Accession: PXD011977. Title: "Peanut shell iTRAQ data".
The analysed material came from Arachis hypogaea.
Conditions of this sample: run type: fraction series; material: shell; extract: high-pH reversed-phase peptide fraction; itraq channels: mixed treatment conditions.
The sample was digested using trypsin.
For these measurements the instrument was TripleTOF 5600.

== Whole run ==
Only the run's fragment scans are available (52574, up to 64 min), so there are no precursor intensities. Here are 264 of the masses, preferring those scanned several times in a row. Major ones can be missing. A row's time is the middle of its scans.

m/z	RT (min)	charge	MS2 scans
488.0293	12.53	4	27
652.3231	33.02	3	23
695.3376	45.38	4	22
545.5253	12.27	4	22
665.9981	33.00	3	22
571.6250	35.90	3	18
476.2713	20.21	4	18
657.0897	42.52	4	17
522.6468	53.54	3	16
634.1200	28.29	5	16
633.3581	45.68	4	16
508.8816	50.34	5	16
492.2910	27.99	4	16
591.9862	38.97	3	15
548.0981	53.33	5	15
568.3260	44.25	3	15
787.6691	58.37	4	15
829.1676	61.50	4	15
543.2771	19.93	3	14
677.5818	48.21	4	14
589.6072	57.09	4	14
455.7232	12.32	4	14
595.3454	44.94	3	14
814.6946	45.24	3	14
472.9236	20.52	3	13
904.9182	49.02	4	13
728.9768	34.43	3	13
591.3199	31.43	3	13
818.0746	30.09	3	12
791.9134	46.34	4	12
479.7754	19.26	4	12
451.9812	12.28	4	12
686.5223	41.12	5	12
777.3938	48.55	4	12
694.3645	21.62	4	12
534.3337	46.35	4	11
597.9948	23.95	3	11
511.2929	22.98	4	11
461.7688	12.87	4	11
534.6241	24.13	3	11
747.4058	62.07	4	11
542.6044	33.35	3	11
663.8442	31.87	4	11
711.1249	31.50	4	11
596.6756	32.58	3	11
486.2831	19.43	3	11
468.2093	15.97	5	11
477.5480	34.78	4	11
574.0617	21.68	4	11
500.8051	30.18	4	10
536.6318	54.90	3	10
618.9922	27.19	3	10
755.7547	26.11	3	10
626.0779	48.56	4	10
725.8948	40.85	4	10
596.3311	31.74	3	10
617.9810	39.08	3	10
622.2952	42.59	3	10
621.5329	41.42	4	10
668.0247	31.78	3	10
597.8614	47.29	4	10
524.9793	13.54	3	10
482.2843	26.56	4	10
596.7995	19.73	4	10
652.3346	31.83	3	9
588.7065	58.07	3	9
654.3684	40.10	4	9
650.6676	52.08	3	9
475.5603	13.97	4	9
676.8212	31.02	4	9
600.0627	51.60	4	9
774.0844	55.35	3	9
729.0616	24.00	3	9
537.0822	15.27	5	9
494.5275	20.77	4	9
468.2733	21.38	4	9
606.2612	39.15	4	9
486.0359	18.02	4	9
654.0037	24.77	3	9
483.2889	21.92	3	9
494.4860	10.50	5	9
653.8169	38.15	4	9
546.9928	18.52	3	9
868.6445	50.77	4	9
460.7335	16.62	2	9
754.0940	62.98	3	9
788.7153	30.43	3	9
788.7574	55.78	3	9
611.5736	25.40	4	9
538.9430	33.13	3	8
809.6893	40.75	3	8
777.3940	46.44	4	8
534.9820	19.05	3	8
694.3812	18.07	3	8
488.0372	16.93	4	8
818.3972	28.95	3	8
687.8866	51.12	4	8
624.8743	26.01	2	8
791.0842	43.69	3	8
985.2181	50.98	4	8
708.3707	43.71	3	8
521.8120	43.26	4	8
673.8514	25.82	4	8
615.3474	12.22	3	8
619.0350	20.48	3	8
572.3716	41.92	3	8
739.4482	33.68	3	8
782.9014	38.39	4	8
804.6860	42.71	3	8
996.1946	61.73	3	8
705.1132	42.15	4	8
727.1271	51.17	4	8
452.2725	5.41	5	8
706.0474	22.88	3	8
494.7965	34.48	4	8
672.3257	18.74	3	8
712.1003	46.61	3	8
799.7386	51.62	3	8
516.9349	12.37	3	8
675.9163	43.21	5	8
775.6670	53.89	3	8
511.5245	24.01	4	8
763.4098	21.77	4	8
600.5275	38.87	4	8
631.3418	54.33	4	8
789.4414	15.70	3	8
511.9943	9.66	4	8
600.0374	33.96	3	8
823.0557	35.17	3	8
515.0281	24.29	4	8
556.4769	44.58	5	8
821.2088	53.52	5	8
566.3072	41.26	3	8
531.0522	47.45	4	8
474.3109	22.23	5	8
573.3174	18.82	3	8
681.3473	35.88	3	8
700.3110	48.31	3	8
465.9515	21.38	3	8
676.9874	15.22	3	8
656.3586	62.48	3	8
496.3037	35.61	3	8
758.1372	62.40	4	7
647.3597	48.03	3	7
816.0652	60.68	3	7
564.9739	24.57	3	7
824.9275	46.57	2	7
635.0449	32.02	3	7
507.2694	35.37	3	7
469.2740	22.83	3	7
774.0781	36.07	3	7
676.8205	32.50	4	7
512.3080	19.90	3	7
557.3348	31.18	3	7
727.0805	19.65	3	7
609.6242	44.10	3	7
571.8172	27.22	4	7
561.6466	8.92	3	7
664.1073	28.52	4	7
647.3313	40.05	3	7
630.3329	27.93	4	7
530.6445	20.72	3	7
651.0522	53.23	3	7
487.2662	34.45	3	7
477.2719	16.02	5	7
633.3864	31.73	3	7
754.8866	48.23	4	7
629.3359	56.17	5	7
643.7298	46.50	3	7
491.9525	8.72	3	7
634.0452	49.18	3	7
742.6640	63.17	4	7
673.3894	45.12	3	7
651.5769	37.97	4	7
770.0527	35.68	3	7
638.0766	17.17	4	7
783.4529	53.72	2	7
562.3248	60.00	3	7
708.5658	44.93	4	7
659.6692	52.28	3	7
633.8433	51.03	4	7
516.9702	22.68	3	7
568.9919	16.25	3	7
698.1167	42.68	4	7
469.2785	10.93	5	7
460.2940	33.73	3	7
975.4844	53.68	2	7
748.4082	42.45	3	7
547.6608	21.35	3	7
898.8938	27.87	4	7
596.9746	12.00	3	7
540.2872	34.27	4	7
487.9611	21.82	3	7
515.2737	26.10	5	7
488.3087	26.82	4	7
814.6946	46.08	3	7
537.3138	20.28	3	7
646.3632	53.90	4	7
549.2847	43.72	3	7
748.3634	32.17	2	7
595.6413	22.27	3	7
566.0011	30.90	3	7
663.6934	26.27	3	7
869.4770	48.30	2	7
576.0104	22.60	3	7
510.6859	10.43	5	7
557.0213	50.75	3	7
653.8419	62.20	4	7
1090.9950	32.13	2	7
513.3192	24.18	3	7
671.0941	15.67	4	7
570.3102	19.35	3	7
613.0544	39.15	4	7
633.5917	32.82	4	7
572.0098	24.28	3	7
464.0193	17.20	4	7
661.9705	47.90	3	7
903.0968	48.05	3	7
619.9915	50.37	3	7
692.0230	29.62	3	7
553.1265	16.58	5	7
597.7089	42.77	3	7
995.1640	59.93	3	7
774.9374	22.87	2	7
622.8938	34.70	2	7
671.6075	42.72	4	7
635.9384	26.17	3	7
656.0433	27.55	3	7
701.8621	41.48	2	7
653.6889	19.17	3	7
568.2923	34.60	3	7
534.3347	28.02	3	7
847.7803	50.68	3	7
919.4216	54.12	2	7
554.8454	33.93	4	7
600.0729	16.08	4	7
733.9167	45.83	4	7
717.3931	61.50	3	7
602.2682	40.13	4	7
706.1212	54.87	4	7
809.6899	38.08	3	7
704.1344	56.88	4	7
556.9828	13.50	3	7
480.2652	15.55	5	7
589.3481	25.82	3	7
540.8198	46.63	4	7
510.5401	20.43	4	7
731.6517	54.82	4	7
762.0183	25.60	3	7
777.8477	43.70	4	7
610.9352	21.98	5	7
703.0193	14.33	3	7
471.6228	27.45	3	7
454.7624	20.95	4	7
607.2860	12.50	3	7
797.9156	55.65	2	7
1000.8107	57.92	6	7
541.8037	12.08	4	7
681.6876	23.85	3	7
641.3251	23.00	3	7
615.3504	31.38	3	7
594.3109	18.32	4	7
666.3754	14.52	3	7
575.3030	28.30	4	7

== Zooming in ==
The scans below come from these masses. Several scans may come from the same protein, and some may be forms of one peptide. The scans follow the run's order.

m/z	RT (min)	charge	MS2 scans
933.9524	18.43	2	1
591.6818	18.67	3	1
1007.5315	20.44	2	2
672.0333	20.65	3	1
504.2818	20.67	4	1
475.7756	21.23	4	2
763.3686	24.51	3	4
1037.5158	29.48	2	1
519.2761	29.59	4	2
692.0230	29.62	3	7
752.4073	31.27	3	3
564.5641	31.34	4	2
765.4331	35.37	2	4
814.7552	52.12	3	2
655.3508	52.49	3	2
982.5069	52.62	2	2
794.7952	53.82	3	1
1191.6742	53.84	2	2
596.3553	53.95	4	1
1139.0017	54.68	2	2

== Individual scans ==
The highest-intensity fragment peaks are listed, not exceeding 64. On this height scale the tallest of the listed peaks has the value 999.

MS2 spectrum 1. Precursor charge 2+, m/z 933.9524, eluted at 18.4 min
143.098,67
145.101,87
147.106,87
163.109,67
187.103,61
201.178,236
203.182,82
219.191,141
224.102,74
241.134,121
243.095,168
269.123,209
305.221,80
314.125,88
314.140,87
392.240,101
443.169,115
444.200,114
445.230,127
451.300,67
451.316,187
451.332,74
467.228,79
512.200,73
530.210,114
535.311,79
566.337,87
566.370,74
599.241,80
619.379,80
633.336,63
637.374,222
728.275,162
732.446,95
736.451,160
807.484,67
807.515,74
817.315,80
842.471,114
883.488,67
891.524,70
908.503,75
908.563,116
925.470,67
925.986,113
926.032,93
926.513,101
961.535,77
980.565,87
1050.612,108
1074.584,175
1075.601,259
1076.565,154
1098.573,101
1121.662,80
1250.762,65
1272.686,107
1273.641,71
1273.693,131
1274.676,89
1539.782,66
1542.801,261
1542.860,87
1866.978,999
Peptide: [Acetyl]-AEAESSEAAATAVADK[iTRAQ8plex] [very strong, 99%]
From: WD repeat-containing protein (Ahy_B10g106547, A0A444XB72)
Annotated peaks:
b2 243.10
b3 314.14
b4 443.17
y1 451.32
b5-H2O 512.20
b5 530.21
y2 566.34
b6-H2O 599.24
y3-H2O 619.38
y3 637.37
b7-H2O 728.28
y4 736.45
y5 807.48
b8 817.32
y6-NH3 891.52
parent-NH3^2+ 925.47
y8 1050.61
y9 1121.66

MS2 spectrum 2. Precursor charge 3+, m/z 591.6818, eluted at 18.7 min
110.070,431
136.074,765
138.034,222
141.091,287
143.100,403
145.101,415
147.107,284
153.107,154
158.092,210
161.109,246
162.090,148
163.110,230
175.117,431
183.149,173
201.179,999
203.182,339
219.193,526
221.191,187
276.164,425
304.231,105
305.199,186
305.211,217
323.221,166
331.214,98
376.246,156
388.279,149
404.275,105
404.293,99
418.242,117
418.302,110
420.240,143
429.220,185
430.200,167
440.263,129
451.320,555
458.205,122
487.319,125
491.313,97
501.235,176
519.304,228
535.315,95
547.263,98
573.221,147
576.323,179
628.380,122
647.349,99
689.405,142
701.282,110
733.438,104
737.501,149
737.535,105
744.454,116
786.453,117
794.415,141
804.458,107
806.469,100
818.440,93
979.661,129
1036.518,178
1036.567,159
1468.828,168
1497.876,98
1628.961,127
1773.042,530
Peptide: [iTRAQ8plex]-K[iTRAQ8plex]LEFELETR [strong, 85%]
From: Protein TIC 214 (ycf1, A0A1C7D2B7)
Annotated peaks:
y1-NH3 158.09
y1 175.12
y2 276.16
intact tag 305.21
b5^2+ 628.38
y5 647.35
b1 737.50
y6 794.42
y8 1036.52
b7 1497.88

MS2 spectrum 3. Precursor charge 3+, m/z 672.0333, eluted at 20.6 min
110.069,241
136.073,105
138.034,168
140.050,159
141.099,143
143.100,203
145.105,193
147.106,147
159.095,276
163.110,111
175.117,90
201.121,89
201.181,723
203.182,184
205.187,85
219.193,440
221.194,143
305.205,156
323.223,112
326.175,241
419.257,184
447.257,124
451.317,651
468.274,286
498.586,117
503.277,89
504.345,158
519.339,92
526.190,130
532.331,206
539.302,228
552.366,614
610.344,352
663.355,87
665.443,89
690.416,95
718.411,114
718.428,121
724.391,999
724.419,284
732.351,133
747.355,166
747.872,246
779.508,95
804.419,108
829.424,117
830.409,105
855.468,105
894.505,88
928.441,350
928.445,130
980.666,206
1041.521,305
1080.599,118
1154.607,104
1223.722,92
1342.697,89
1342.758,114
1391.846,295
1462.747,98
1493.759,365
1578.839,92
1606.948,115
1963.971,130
Peptide: [iTRAQ8plex]-YAANPLDADNLTK[iTRAQ8plex] [very strong, 99%]
From: Mitochondrial import receptor subunit TOM20 (Ahy_A10g050602, A0A445B9X9)
Annotated peaks:
y1 451.32
b1 468.27
y2 552.37
b3 610.34
y3 665.44
b4 724.39
y4 779.51
b5-NH3 804.42
y5 894.51
y7 1080.60
b11 1462.75

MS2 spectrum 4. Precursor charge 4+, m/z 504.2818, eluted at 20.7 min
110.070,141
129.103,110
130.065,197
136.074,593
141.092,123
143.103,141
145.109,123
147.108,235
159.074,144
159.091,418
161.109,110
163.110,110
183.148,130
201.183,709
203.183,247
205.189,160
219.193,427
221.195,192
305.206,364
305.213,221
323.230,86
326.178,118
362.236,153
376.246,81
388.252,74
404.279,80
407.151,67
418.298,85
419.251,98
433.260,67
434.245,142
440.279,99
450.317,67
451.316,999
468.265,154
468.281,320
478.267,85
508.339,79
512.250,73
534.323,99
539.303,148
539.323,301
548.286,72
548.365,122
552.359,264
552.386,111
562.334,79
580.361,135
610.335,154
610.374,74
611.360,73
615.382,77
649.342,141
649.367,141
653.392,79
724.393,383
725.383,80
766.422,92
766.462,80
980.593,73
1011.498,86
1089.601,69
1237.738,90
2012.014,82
Same neutral mass as scan 3, at another charge and at about the same time. Recurring here: scan 3's b1, b4, y1 and y2.
Peptide: [iTRAQ8plex]-YAANPLDADNLTK[iTRAQ8plex] [strong, 90%]
From: Mitochondrial import receptor subunit TOM20 (Ahy_A10g050602, A0A445B9X9)
Annotated peaks:
immonium Y 136.07
intact tag 305.21
a1 440.28
y1 451.32
b1 468.28
b2 539.32
y2 552.36
b4 724.39

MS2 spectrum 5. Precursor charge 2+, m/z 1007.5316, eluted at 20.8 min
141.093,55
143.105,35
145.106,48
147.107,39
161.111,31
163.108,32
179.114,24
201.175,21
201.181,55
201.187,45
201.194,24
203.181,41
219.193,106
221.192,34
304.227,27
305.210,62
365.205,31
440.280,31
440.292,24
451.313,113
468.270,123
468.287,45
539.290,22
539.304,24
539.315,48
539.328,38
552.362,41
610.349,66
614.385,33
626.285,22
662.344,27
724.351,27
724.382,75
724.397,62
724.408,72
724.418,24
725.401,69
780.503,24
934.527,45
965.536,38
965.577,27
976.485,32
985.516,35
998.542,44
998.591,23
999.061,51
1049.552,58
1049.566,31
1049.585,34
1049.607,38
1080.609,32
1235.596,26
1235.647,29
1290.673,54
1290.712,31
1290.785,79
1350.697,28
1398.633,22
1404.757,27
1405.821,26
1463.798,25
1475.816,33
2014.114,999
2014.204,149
The same neutral mass as scan 3, at another charge and at about the same time. Shared peaks include scan 3's b1, b3, b4, y1 and y2.
Peptide: [iTRAQ8plex]-YAANPLDADNLTK[iTRAQ8plex] [very strong, 99%]
From: Mitochondrial import receptor subunit TOM20 (Ahy_A10g050602, A0A445B9X9)
Annotated peaks:
intact tag 305.21
a1 440.28
y1 451.31
b1 468.27
b2 539.32
y2 552.36
b3 610.35
b4 724.40
b6 934.53
parent-H2O^2+ 998.54
parent-NH3^2+ 999.06
b7 1049.55
b9 1235.60
y9 1290.71
y10 1404.76
y11 1475.82

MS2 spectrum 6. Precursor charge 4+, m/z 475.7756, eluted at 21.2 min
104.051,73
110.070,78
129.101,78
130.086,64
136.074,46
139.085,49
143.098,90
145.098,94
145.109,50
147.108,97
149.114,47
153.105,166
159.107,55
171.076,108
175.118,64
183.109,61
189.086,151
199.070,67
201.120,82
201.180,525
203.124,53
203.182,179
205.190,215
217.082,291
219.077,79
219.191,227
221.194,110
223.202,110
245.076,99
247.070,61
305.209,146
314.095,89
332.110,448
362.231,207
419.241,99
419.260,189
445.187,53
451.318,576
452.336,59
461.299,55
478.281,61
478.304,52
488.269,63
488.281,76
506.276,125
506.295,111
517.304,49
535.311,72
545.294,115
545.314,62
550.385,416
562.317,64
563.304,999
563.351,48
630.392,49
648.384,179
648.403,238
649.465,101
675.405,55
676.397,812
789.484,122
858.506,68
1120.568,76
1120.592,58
Peptide: [iTRAQ8plex]-GGSGLISEDMVVK[iTRAQ8plex] [very strong, 99%]
From: NADH-cytochrome b5 reductase (Ahy_B10g100658, A0A444WXE2)
Annotated peaks:
immonium M 104.05
internal-SE-CO 189.09
internal-SE 217.08
internal-ED 245.08
internal-SED 332.11
b1 362.23
b2 419.26
y1 451.32
b3-H2O 488.28
b3 506.30
b4-H2O 545.29
y2 550.39
b4 563.30
a5 648.40
y3 649.47
b5 676.40
b6 789.48
b7-H2O 858.51
b9 1120.57

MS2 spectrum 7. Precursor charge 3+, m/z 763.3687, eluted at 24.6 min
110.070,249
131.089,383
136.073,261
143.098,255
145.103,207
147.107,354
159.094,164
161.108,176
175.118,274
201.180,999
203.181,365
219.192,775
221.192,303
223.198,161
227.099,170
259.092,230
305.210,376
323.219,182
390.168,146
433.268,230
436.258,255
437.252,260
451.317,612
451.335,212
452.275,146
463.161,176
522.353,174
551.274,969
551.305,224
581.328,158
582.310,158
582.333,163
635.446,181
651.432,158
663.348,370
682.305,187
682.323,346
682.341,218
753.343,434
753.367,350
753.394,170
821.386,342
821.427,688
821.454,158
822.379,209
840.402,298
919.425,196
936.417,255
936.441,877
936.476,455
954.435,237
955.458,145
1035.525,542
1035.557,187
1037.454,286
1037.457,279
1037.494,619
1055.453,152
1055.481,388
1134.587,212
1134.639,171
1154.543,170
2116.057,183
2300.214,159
Peptide: [iTRAQ8plex]-MDMASNTVVVN[Deamidated]GTPEYVR [very strong, 99%]
From: NADP-dependent oxidoreductase domain-containing protein (Ahy_A06g027506, A0A445CNX1)
Annotated peaks:
y1 175.12
internal-PEY 390.17
b1 436.26
y3 437.25
b2 551.27
y5 663.35
b3 682.32
b4 753.37
y7 821.43
b5-H2O 822.38
b5 840.40
y8-NH3 919.43
b6-H2O 936.42
y8 936.44
b6 954.44
y9 1035.53
b7-H2O 1037.46
b7 1055.48
y10 1134.59
b8 1154.54

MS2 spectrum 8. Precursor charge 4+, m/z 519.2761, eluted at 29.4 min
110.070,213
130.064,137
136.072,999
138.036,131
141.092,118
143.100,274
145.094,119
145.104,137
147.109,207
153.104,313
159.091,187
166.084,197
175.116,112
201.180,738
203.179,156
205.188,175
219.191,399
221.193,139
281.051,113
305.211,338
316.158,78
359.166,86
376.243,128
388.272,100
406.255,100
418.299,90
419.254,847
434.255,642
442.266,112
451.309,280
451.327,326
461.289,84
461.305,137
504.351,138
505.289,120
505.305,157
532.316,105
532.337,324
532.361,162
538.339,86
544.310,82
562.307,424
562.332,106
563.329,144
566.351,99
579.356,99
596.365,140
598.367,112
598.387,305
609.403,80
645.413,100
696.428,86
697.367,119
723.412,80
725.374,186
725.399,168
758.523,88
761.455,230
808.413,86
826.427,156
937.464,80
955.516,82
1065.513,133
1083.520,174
Peptide: [iTRAQ8plex]-EAGYTEQMVYK[iTRAQ8plex]F [very strong, 99%]
From: NADH-cytochrome b5 reductase (Ahy_B10g100658, A0A444WXE2)
Annotated peaks:
y1 166.08
intact tag 305.21
a1 406.26
b1 434.26
b2 505.29
b3-H2O 544.31
b3 562.31
y2 598.39
b4 725.37
y3 761.46
b5-H2O 808.41
b5 826.43
b6-H2O 937.46
b7-H2O 1065.51
b7 1083.52

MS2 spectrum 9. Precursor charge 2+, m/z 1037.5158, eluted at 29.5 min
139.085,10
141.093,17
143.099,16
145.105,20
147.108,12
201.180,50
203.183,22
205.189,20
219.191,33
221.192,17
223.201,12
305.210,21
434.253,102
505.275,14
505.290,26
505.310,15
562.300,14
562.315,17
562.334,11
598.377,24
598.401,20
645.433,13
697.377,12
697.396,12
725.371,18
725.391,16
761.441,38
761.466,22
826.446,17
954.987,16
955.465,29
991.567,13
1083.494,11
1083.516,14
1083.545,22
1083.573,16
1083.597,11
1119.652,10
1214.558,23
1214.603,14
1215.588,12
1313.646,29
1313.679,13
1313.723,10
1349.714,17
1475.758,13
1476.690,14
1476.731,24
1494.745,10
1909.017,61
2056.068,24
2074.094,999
Same neutral mass as scan 8, at another charge and at about the same time. Shared peaks include that scan's b1, b2, b3, b4, b7, y2 and y3.
Peptide: [iTRAQ8plex]-EAGYTEQMVYK[iTRAQ8plex]F [very strong, 99%]
From: NADH-cytochrome b5 reductase (Ahy_B10g100658, A0A444WXE2)
Annotated peaks:
intact tag 305.21
b1 434.25
b2 505.29
b3 562.32
y2 598.38
a4 697.38
b4 725.37
y3 761.44
b11^2+ 954.99
b6 955.47
y5 991.57
b7 1083.52
b8 1214.56
b9 1313.65
y8 1349.71
b10 1476.69
y9-H2O 1494.75
b11 1909.02

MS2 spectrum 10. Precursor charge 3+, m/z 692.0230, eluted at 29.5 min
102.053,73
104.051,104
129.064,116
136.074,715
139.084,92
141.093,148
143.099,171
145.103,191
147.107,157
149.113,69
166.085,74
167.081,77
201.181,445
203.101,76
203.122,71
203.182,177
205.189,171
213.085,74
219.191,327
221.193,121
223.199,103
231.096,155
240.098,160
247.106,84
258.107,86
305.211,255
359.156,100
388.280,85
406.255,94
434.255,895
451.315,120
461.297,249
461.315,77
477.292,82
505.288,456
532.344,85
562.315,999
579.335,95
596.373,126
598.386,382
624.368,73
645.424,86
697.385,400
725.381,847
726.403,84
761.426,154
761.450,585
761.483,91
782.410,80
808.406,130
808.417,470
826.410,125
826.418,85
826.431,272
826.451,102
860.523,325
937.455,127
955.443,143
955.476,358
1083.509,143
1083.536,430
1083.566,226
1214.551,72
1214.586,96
The same neutral mass as scan 8, at another charge and at about the same time. The peaks in common include that scan's b2, b3, b4, b5, b7, y1, y2 and y3.
Peptide: [iTRAQ8plex]-EAGYTEQMVYK[iTRAQ8plex]F [very strong, 99%]
From: NADH-cytochrome b5 reductase (Ahy_B10g100658, A0A444WXE2)
Annotated peaks:
immonium M 104.05
immonium Y 136.07
y1 166.09
internal-TE-CO 203.10
internal-TE-H2O 213.09
internal-TE 231.10
internal-EQ-H2O 240.10
internal-EQ 258.11
intact tag 305.21
internal-TEQ 359.16
a1 406.26
b1 434.26
a2 477.29
b2 505.29
b3 562.32
internal-YK[iTRAQ8plex] 596.37
y2 598.39
a4 697.39
b4 725.38
y3 761.45
b5-H2O 808.42
b5 826.42
y4 860.52
b6-H2O 937.46
b6 955.48
b7 1083.54
b8 1214.55

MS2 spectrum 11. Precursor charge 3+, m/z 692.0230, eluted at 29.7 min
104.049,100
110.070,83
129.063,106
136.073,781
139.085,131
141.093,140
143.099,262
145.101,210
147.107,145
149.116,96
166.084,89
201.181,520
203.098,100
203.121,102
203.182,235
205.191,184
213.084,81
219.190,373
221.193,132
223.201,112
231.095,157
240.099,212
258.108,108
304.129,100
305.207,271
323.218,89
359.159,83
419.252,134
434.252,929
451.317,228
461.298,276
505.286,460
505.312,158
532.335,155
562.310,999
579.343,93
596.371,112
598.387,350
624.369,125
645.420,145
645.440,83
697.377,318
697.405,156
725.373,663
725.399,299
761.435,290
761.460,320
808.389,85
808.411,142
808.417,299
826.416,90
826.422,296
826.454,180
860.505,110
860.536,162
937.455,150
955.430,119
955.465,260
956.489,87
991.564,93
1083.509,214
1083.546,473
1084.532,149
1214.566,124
Same precursor as scan 10 and at about the same time. The peaks in common include that scan's b4, b5, b6, b8, y1, y2, y3 and y4.
Peptide: [iTRAQ8plex]-EAGYTEQMVYK[iTRAQ8plex]F [very strong, 99%]
From: NADH-cytochrome b5 reductase (Ahy_B10g100658, A0A444WXE2)
Annotated peaks:
immonium M 104.05
immonium Y 136.07
y1 166.08
internal-TE-H2O 213.08
internal-TE 231.10
internal-EQ-H2O 240.10
internal-EQ 258.11
b1 434.25
b2 505.29
b3 562.31
internal-YK[iTRAQ8plex] 596.37
y2 598.39
a4 697.38
b4 725.37
y3 761.46
b5-H2O 808.42
b5 826.42
y4 860.51
b6-H2O 937.46
b6 955.47
y5 991.56
b7 1083.51
b8 1214.57

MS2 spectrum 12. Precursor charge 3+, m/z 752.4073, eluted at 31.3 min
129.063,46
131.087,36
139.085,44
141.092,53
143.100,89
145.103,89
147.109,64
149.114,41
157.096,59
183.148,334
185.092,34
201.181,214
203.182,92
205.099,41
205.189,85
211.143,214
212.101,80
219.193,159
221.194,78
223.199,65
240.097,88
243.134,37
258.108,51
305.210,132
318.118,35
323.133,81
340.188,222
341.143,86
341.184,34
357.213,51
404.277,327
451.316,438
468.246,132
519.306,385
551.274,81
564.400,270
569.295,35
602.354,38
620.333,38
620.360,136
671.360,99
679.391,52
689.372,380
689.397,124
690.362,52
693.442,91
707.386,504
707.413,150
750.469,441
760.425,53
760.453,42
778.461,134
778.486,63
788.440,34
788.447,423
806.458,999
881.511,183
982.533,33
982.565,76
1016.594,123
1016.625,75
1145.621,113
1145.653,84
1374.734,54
Peptide: [iTRAQ8plex]-VDTSVPIEQTMGELK[iTRAQ8plex] [very strong, 99%]
From: NADP-dependent oxidoreductase domain-containing protein (Ahy_A06g027506, A0A445CNX1)
Annotated peaks:
internal-PI-CO 183.15
internal-PI 211.14
internal-EQ-H2O 240.10
internal-IE 243.13
internal-EQ 258.11
intact tag 305.21
internal-PIE 340.19
b1 404.28
y1 451.32
internal-PIEQ 468.25
b2 519.31
y2 564.40
internal-PIEQT 569.30
b3-H2O 602.35
y8^2+ 620.33
b3 620.36
a4 679.39
b4-H2O 689.37
y3 693.44
b4 707.39
y4 750.47
a5 778.46
b5-H2O 788.45
b5 806.46
y5 881.51
y6 982.57
b7 1016.59
b8 1145.62
b10 1374.73

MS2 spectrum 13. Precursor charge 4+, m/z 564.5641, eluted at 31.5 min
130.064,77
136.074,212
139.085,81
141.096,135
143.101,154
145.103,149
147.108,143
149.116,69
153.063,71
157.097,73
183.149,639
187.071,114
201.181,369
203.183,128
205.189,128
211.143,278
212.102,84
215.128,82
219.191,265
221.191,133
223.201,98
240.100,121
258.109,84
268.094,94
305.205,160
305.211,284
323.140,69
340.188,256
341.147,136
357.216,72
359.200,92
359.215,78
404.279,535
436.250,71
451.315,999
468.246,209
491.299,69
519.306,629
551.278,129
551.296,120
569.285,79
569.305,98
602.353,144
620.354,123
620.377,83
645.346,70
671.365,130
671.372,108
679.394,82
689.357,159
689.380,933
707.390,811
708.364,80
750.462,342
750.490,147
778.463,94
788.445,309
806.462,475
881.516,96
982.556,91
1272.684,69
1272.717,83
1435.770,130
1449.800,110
Same neutral mass as scan 12, at another charge and at about the same time. Shared peaks include that scan's b2, b3, b4, b5, y1, y4, y5 and y6.
Peptide: [iTRAQ8plex]-VDTSVPIEQTMGELK[iTRAQ8plex] [very strong, 99%]
From: NADP-dependent oxidoreductase domain-containing protein (Ahy_A06g027506, A0A445CNX1)
Annotated peaks:
internal-PI-CO 183.15
internal-GE 187.07
internal-PI 211.14
internal-EQ-H2O 240.10
internal-EQ 258.11
intact tag 305.21
internal-PIE 340.19
b1 404.28
y1 451.32
internal-PIEQ 468.25
b2 519.31
b3-H2O 602.35
b3 620.35
a4 679.39
b4-H2O 689.38
b4 707.39
y4 750.46
a5 778.46
b5-H2O 788.45
b5 806.46
y5 881.52
y6 982.56
y10 1449.80

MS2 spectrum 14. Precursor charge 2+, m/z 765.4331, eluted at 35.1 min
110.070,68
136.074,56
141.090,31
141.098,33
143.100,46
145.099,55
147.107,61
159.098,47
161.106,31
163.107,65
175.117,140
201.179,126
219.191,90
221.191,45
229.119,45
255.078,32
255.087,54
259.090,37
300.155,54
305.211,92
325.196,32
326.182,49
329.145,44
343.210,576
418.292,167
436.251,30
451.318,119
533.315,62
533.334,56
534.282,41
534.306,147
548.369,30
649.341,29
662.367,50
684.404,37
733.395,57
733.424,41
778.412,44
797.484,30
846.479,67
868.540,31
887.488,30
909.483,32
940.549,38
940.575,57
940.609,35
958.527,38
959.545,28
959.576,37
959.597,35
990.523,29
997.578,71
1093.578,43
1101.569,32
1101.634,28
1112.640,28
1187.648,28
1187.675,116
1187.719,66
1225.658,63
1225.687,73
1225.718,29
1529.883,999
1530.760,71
Peptide: [iTRAQ8plex]-LDEALLIDPAR [very strong, 99%]
From: Mitochondrial import receptor subunit TOM20 (Ahy_A10g050602, A0A445B9X9)
Annotated peaks:
y1 175.12
intact tag 305.21
y3-H2O 325.20
y3-NH3 326.18
y3 343.21
b1 418.29
b2 533.32
b3 662.37
y6 684.40
b4 733.40
y7 797.48
b5 846.48
y8 868.54
b6 959.58
y9 997.58
b8 1187.68
parent 1529.88

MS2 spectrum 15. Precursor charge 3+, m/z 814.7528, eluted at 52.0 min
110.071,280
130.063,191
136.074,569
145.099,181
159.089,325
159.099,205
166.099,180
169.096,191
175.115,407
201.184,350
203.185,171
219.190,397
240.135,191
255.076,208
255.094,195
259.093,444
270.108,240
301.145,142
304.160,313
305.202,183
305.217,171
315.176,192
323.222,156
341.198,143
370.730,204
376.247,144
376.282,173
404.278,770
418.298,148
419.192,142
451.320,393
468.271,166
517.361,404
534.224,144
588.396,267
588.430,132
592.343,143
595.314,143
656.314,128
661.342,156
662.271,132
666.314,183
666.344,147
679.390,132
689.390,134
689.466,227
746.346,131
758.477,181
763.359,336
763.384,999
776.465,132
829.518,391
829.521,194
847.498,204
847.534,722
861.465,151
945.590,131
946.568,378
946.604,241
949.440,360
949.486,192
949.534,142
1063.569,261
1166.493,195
Peptide: [iTRAQ8plex]-VIATSAVFGTEIWPAAEYGR [strong, 90%]
From: PDZ domain-containing protein (Ahy_B03g063395, A0A444ZX67)
Annotated peaks:
immonium Y 136.07
immonium W 159.09
y1 175.12
internal-PAA 240.14
a1 376.28
b1 404.28
b2 517.36
b3 588.40
y6 666.31
y7-NH3 746.35
b5-H2O 758.48
y7 763.38
b5 776.47
b6-H2O 829.52
b6 847.53
b7 946.60
y8 949.44

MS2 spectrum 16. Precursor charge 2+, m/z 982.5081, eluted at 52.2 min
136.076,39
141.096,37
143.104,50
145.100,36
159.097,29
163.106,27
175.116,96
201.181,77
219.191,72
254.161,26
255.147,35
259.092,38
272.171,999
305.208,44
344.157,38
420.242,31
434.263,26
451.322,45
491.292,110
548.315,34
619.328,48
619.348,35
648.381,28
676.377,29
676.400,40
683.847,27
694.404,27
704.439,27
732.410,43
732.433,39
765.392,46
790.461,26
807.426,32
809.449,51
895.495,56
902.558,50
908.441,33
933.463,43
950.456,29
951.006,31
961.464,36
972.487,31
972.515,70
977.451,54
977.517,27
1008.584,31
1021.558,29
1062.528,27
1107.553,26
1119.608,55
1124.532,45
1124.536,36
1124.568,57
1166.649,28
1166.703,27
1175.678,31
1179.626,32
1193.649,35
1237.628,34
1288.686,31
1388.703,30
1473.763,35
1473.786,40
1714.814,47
Peptide: [iTRAQ8plex]-WGGALIELSAFQDPR [very strong, 99%]
From: Mitochondrial import receptor subunit TOM20 (Ahy_A10g050602, A0A445B9X9)
Annotated peaks:
y1 175.12
y2-H2O 254.16
y2-NH3 255.15
y2 272.17
b1 491.29
b2 548.32
a4 648.38
b4 676.38
y8 933.46
y9 1062.53
y11 1288.69
y14 1473.76

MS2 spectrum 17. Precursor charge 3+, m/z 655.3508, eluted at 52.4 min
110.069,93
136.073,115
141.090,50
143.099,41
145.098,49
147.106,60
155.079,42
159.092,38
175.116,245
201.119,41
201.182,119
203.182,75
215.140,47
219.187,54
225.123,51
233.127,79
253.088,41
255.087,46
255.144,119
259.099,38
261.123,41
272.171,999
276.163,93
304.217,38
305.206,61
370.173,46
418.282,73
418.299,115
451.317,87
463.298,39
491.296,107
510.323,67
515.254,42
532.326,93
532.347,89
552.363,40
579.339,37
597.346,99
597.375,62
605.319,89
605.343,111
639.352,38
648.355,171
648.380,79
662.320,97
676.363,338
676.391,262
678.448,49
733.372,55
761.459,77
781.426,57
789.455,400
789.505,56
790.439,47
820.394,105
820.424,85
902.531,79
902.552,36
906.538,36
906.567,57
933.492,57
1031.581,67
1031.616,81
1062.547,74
Same neutral mass as scan 16, in a different charge state and at about the same time. The peaks in common include that scan's b1, b4, y1 and y2.
Peptide: [iTRAQ8plex]-WGGALIELSAFQDPR [very strong, 99%]
From: Mitochondrial import receptor subunit TOM20 (Ahy_A10g050602, A0A445B9X9)
Annotated peaks:
immonium W 159.09
y1 175.12
y2-NH3 255.14
y2 272.17
y3-NH3 370.17
a1 463.30
b1 491.30
y4 515.25
b3 605.34
a4 648.38
y5 662.32
b4 676.36
y6 733.37
a5 761.46
b5 789.46
y7 820.39
b6 902.53
y8 933.49
b7 1031.58

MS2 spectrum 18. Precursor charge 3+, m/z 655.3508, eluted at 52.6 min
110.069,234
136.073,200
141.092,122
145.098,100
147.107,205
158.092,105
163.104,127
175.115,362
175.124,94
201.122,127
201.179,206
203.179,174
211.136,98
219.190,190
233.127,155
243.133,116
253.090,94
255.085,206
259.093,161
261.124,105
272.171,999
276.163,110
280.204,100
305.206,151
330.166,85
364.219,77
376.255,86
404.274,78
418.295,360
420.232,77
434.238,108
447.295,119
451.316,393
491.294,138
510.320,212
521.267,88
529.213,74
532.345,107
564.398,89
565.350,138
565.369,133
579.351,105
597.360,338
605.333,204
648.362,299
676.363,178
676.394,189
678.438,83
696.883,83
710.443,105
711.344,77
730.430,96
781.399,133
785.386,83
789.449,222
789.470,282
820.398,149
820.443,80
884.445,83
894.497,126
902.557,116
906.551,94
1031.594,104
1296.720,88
The same precursor as scan 17 and at about the same time. The peaks in common include that scan's b1, b3, b4, b5, b7, y2 and y7.
Peptide: [iTRAQ8plex]-WGGALIELSAFQDPR [very strong, 99%]
From: Mitochondrial import receptor subunit TOM20 (Ahy_A10g050602, A0A445B9X9)
Annotated peaks:
y1-NH3 158.09
y2 272.17
internal-ELS 330.17
b1 491.29
b3 605.33
b4 676.36
b5 789.45
y7 820.40
b6 902.56
b7 1031.59

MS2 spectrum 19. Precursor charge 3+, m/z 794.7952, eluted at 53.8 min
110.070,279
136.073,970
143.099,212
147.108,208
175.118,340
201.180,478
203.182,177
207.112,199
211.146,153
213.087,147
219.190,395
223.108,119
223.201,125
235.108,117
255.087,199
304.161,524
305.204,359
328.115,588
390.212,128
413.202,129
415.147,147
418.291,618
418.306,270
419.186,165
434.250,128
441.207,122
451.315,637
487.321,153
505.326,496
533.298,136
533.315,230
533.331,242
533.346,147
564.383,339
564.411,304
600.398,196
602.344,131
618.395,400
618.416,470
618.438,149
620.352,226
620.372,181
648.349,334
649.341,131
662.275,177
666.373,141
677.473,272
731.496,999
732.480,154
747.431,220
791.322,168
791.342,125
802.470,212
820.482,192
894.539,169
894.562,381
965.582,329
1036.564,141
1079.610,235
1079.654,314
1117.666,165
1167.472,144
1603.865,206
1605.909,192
Peptide: [iTRAQ8plex]-ISLLYANVSPDDILLK[iTRAQ8plex] [very strong, 99%]
From: NADH-cytochrome b5 reductase (Ahy_B10g100658, A0A444WXE2)
Annotated peaks:
internal-PDD 328.12
internal-SPDD 415.15
b1 418.29
y1 451.32
b2-H2O 487.32
b2 505.33
y2 564.41
b3-H2O 600.40
b3 618.42
b4 731.50
b5 894.56
b6 965.58
b7 1079.65
y7 1117.67

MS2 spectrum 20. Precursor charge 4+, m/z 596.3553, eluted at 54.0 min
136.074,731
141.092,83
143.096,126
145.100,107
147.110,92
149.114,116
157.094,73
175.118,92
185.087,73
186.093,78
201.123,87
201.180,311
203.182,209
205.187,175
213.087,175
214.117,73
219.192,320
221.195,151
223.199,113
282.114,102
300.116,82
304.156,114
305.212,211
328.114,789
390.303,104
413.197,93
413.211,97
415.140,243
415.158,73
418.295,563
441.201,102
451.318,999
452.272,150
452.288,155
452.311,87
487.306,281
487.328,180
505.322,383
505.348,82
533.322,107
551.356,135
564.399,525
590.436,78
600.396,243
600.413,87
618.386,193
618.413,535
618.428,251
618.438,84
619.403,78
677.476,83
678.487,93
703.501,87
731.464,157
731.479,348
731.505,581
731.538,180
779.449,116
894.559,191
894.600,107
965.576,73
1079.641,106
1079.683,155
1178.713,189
The same neutral mass as scan 19, at another charge and at about the same time. Recurring here: that scan's b1, b2, b3, b4, b5, b7, y1 and y2.
Peptide: [iTRAQ8plex]-ISLLYANVSPDDILLK[iTRAQ8plex] [very strong, 99%]
From: NADH-cytochrome b5 reductase (Ahy_B10g100658, A0A444WXE2)
Annotated peaks:
immonium Y 136.07
internal-SL 201.12
internal-PD 213.09
internal-NV 214.12
intact tag 305.21
internal-PDD 328.11
a1 390.30
b1 418.30
internal-PDDI 441.20
y1 451.32
b2-H2O 487.33
b2 505.32
y2 564.40
b3-H2O 600.40
b3 618.41
y3 677.48
a4 703.50
b4 731.51
b5 894.56
b7 1079.64
b8 1178.71

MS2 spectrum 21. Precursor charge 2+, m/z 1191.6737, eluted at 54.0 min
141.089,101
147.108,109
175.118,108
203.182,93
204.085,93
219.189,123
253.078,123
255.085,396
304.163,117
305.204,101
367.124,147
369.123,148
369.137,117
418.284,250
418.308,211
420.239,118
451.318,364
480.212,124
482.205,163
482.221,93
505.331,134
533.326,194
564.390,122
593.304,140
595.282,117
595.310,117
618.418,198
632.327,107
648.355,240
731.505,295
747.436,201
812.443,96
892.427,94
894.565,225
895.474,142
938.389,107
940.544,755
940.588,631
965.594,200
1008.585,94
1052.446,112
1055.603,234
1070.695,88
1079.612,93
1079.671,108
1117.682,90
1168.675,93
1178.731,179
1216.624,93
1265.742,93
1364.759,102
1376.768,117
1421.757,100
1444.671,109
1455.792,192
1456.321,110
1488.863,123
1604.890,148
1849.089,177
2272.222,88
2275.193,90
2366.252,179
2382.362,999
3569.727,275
Same neutral mass as scan 19, in a different charge state and at about the same time. Recurring here: that scan's b2, b3, b4, b5, b6, y1 and y7.
Peptide: [iTRAQ8plex]-ISLLYANVSPDDILLK[iTRAQ8plex] [very strong, 99%]
From: NADH-cytochrome b5 reductase (Ahy_B10g100658, A0A444WXE2)
Annotated peaks:
y1 451.32
b2 505.33
b3 618.42
b4 731.51
b5 894.57
b6 965.59
y7 1117.68
b8 1178.73
b9 1265.74
y11 1488.86

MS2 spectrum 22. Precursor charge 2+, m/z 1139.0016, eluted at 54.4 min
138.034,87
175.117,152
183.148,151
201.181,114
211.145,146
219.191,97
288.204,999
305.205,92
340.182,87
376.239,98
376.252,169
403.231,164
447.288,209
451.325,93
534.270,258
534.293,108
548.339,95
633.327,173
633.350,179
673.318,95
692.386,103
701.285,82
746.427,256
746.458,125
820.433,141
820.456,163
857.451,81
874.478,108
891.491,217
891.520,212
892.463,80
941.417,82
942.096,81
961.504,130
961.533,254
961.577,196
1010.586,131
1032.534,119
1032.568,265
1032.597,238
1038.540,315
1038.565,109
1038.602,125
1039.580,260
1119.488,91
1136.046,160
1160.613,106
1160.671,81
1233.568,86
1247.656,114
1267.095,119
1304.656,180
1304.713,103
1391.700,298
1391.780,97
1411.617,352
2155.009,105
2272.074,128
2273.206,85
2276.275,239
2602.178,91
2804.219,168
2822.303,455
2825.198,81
Peptide: unknown

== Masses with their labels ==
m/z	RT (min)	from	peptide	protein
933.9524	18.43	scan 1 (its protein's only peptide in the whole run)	[Acetyl]-AEAESSEAAATAVADK[iTRAQ8plex]	WD repeat-containing protein (A0A444XB72) (rests on one peptide)
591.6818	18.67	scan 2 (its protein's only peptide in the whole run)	[iTRAQ8plex]-K[iTRAQ8plex]LEFELETR	ycf1 (rests on one peptide)
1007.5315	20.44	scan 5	[iTRAQ8plex]-YAANPLDADNLTK[iTRAQ8plex]	Mitochondrial import receptor subunit TOM20 (A0A445B9X9)
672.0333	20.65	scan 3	[iTRAQ8plex]-YAANPLDADNLTK[iTRAQ8plex]	Mitochondrial import receptor subunit TOM20 (A0A445B9X9)
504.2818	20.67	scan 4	[iTRAQ8plex]-YAANPLDADNLTK[iTRAQ8plex]	Mitochondrial import receptor subunit TOM20 (A0A445B9X9)
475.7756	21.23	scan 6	[iTRAQ8plex]-GGSGLISEDMVVK[iTRAQ8plex]	NADH-cytochrome b5 reductase (A0A444WXE2)
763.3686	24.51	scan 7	[iTRAQ8plex]-MDMASNTVVVN[Deamidated]GTPEYVR	NADP-dependent oxidoreductase domain-containing protein (A0A445CNX1)
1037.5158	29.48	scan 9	[iTRAQ8plex]-EAGYTEQMVYK[iTRAQ8plex]F	NADH-cytochrome b5 reductase (A0A444WXE2)
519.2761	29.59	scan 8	[iTRAQ8plex]-EAGYTEQMVYK[iTRAQ8plex]F	NADH-cytochrome b5 reductase (A0A444WXE2)
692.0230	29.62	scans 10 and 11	[iTRAQ8plex]-EAGYTEQMVYK[iTRAQ8plex]F	NADH-cytochrome b5 reductase (A0A444WXE2)
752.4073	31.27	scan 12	[iTRAQ8plex]-VDTSVPIEQTMGELK[iTRAQ8plex]	NADP-dependent oxidoreductase domain-containing protein (A0A445CNX1)
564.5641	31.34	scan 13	[iTRAQ8plex]-VDTSVPIEQTMGELK[iTRAQ8plex]	NADP-dependent oxidoreductase domain-containing protein (A0A445CNX1)
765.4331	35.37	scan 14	[iTRAQ8plex]-LDEALLIDPAR	Mitochondrial import receptor subunit TOM20 (A0A445B9X9)
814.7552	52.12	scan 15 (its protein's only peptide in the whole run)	[iTRAQ8plex]-VIATSAVFGTEIWPAAEYGR	PDZ domain-containing protein (A0A444ZX67) (rests on one peptide)
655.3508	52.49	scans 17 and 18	[iTRAQ8plex]-WGGALIELSAFQDPR	Mitochondrial import receptor subunit TOM20 (A0A445B9X9)
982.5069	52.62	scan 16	[iTRAQ8plex]-WGGALIELSAFQDPR	Mitochondrial import receptor subunit TOM20 (A0A445B9X9)
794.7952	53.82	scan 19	[iTRAQ8plex]-ISLLYANVSPDDILLK[iTRAQ8plex]	NADH-cytochrome b5 reductase (A0A444WXE2)
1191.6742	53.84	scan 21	[iTRAQ8plex]-ISLLYANVSPDDILLK[iTRAQ8plex]	NADH-cytochrome b5 reductase (A0A444WXE2)
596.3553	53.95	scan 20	[iTRAQ8plex]-ISLLYANVSPDDILLK[iTRAQ8plex]	NADH-cytochrome b5 reductase (A0A444WXE2)
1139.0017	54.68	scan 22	unassigned	-

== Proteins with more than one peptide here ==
- Scans 3, 4, 5, 14, 16, 17 and 18: 3 peptides of Mitochondrial import receptor subunit TOM20 (Ahy_A10g050602, A0A445B9X9). These scans cover residues 64-91 and 104-114 of its 241 residues.
- Scans 6, 8, 9, 10, 11, 19, 20 and 21: 3 peptides of NADH-cytochrome b5 reductase (Ahy_B10g100658, A0A444WXE2). These scans cover residues 227-242, 270-282 and 324-335 of its 335 residues.
- Scans 7, 12 and 13: 2 peptides of NADP-dependent oxidoreductase domain-containing protein (Ahy_A06g027506, A0A445CNX1). These scans cover residues 137-151 and 1111-1128 of its 1361 residues.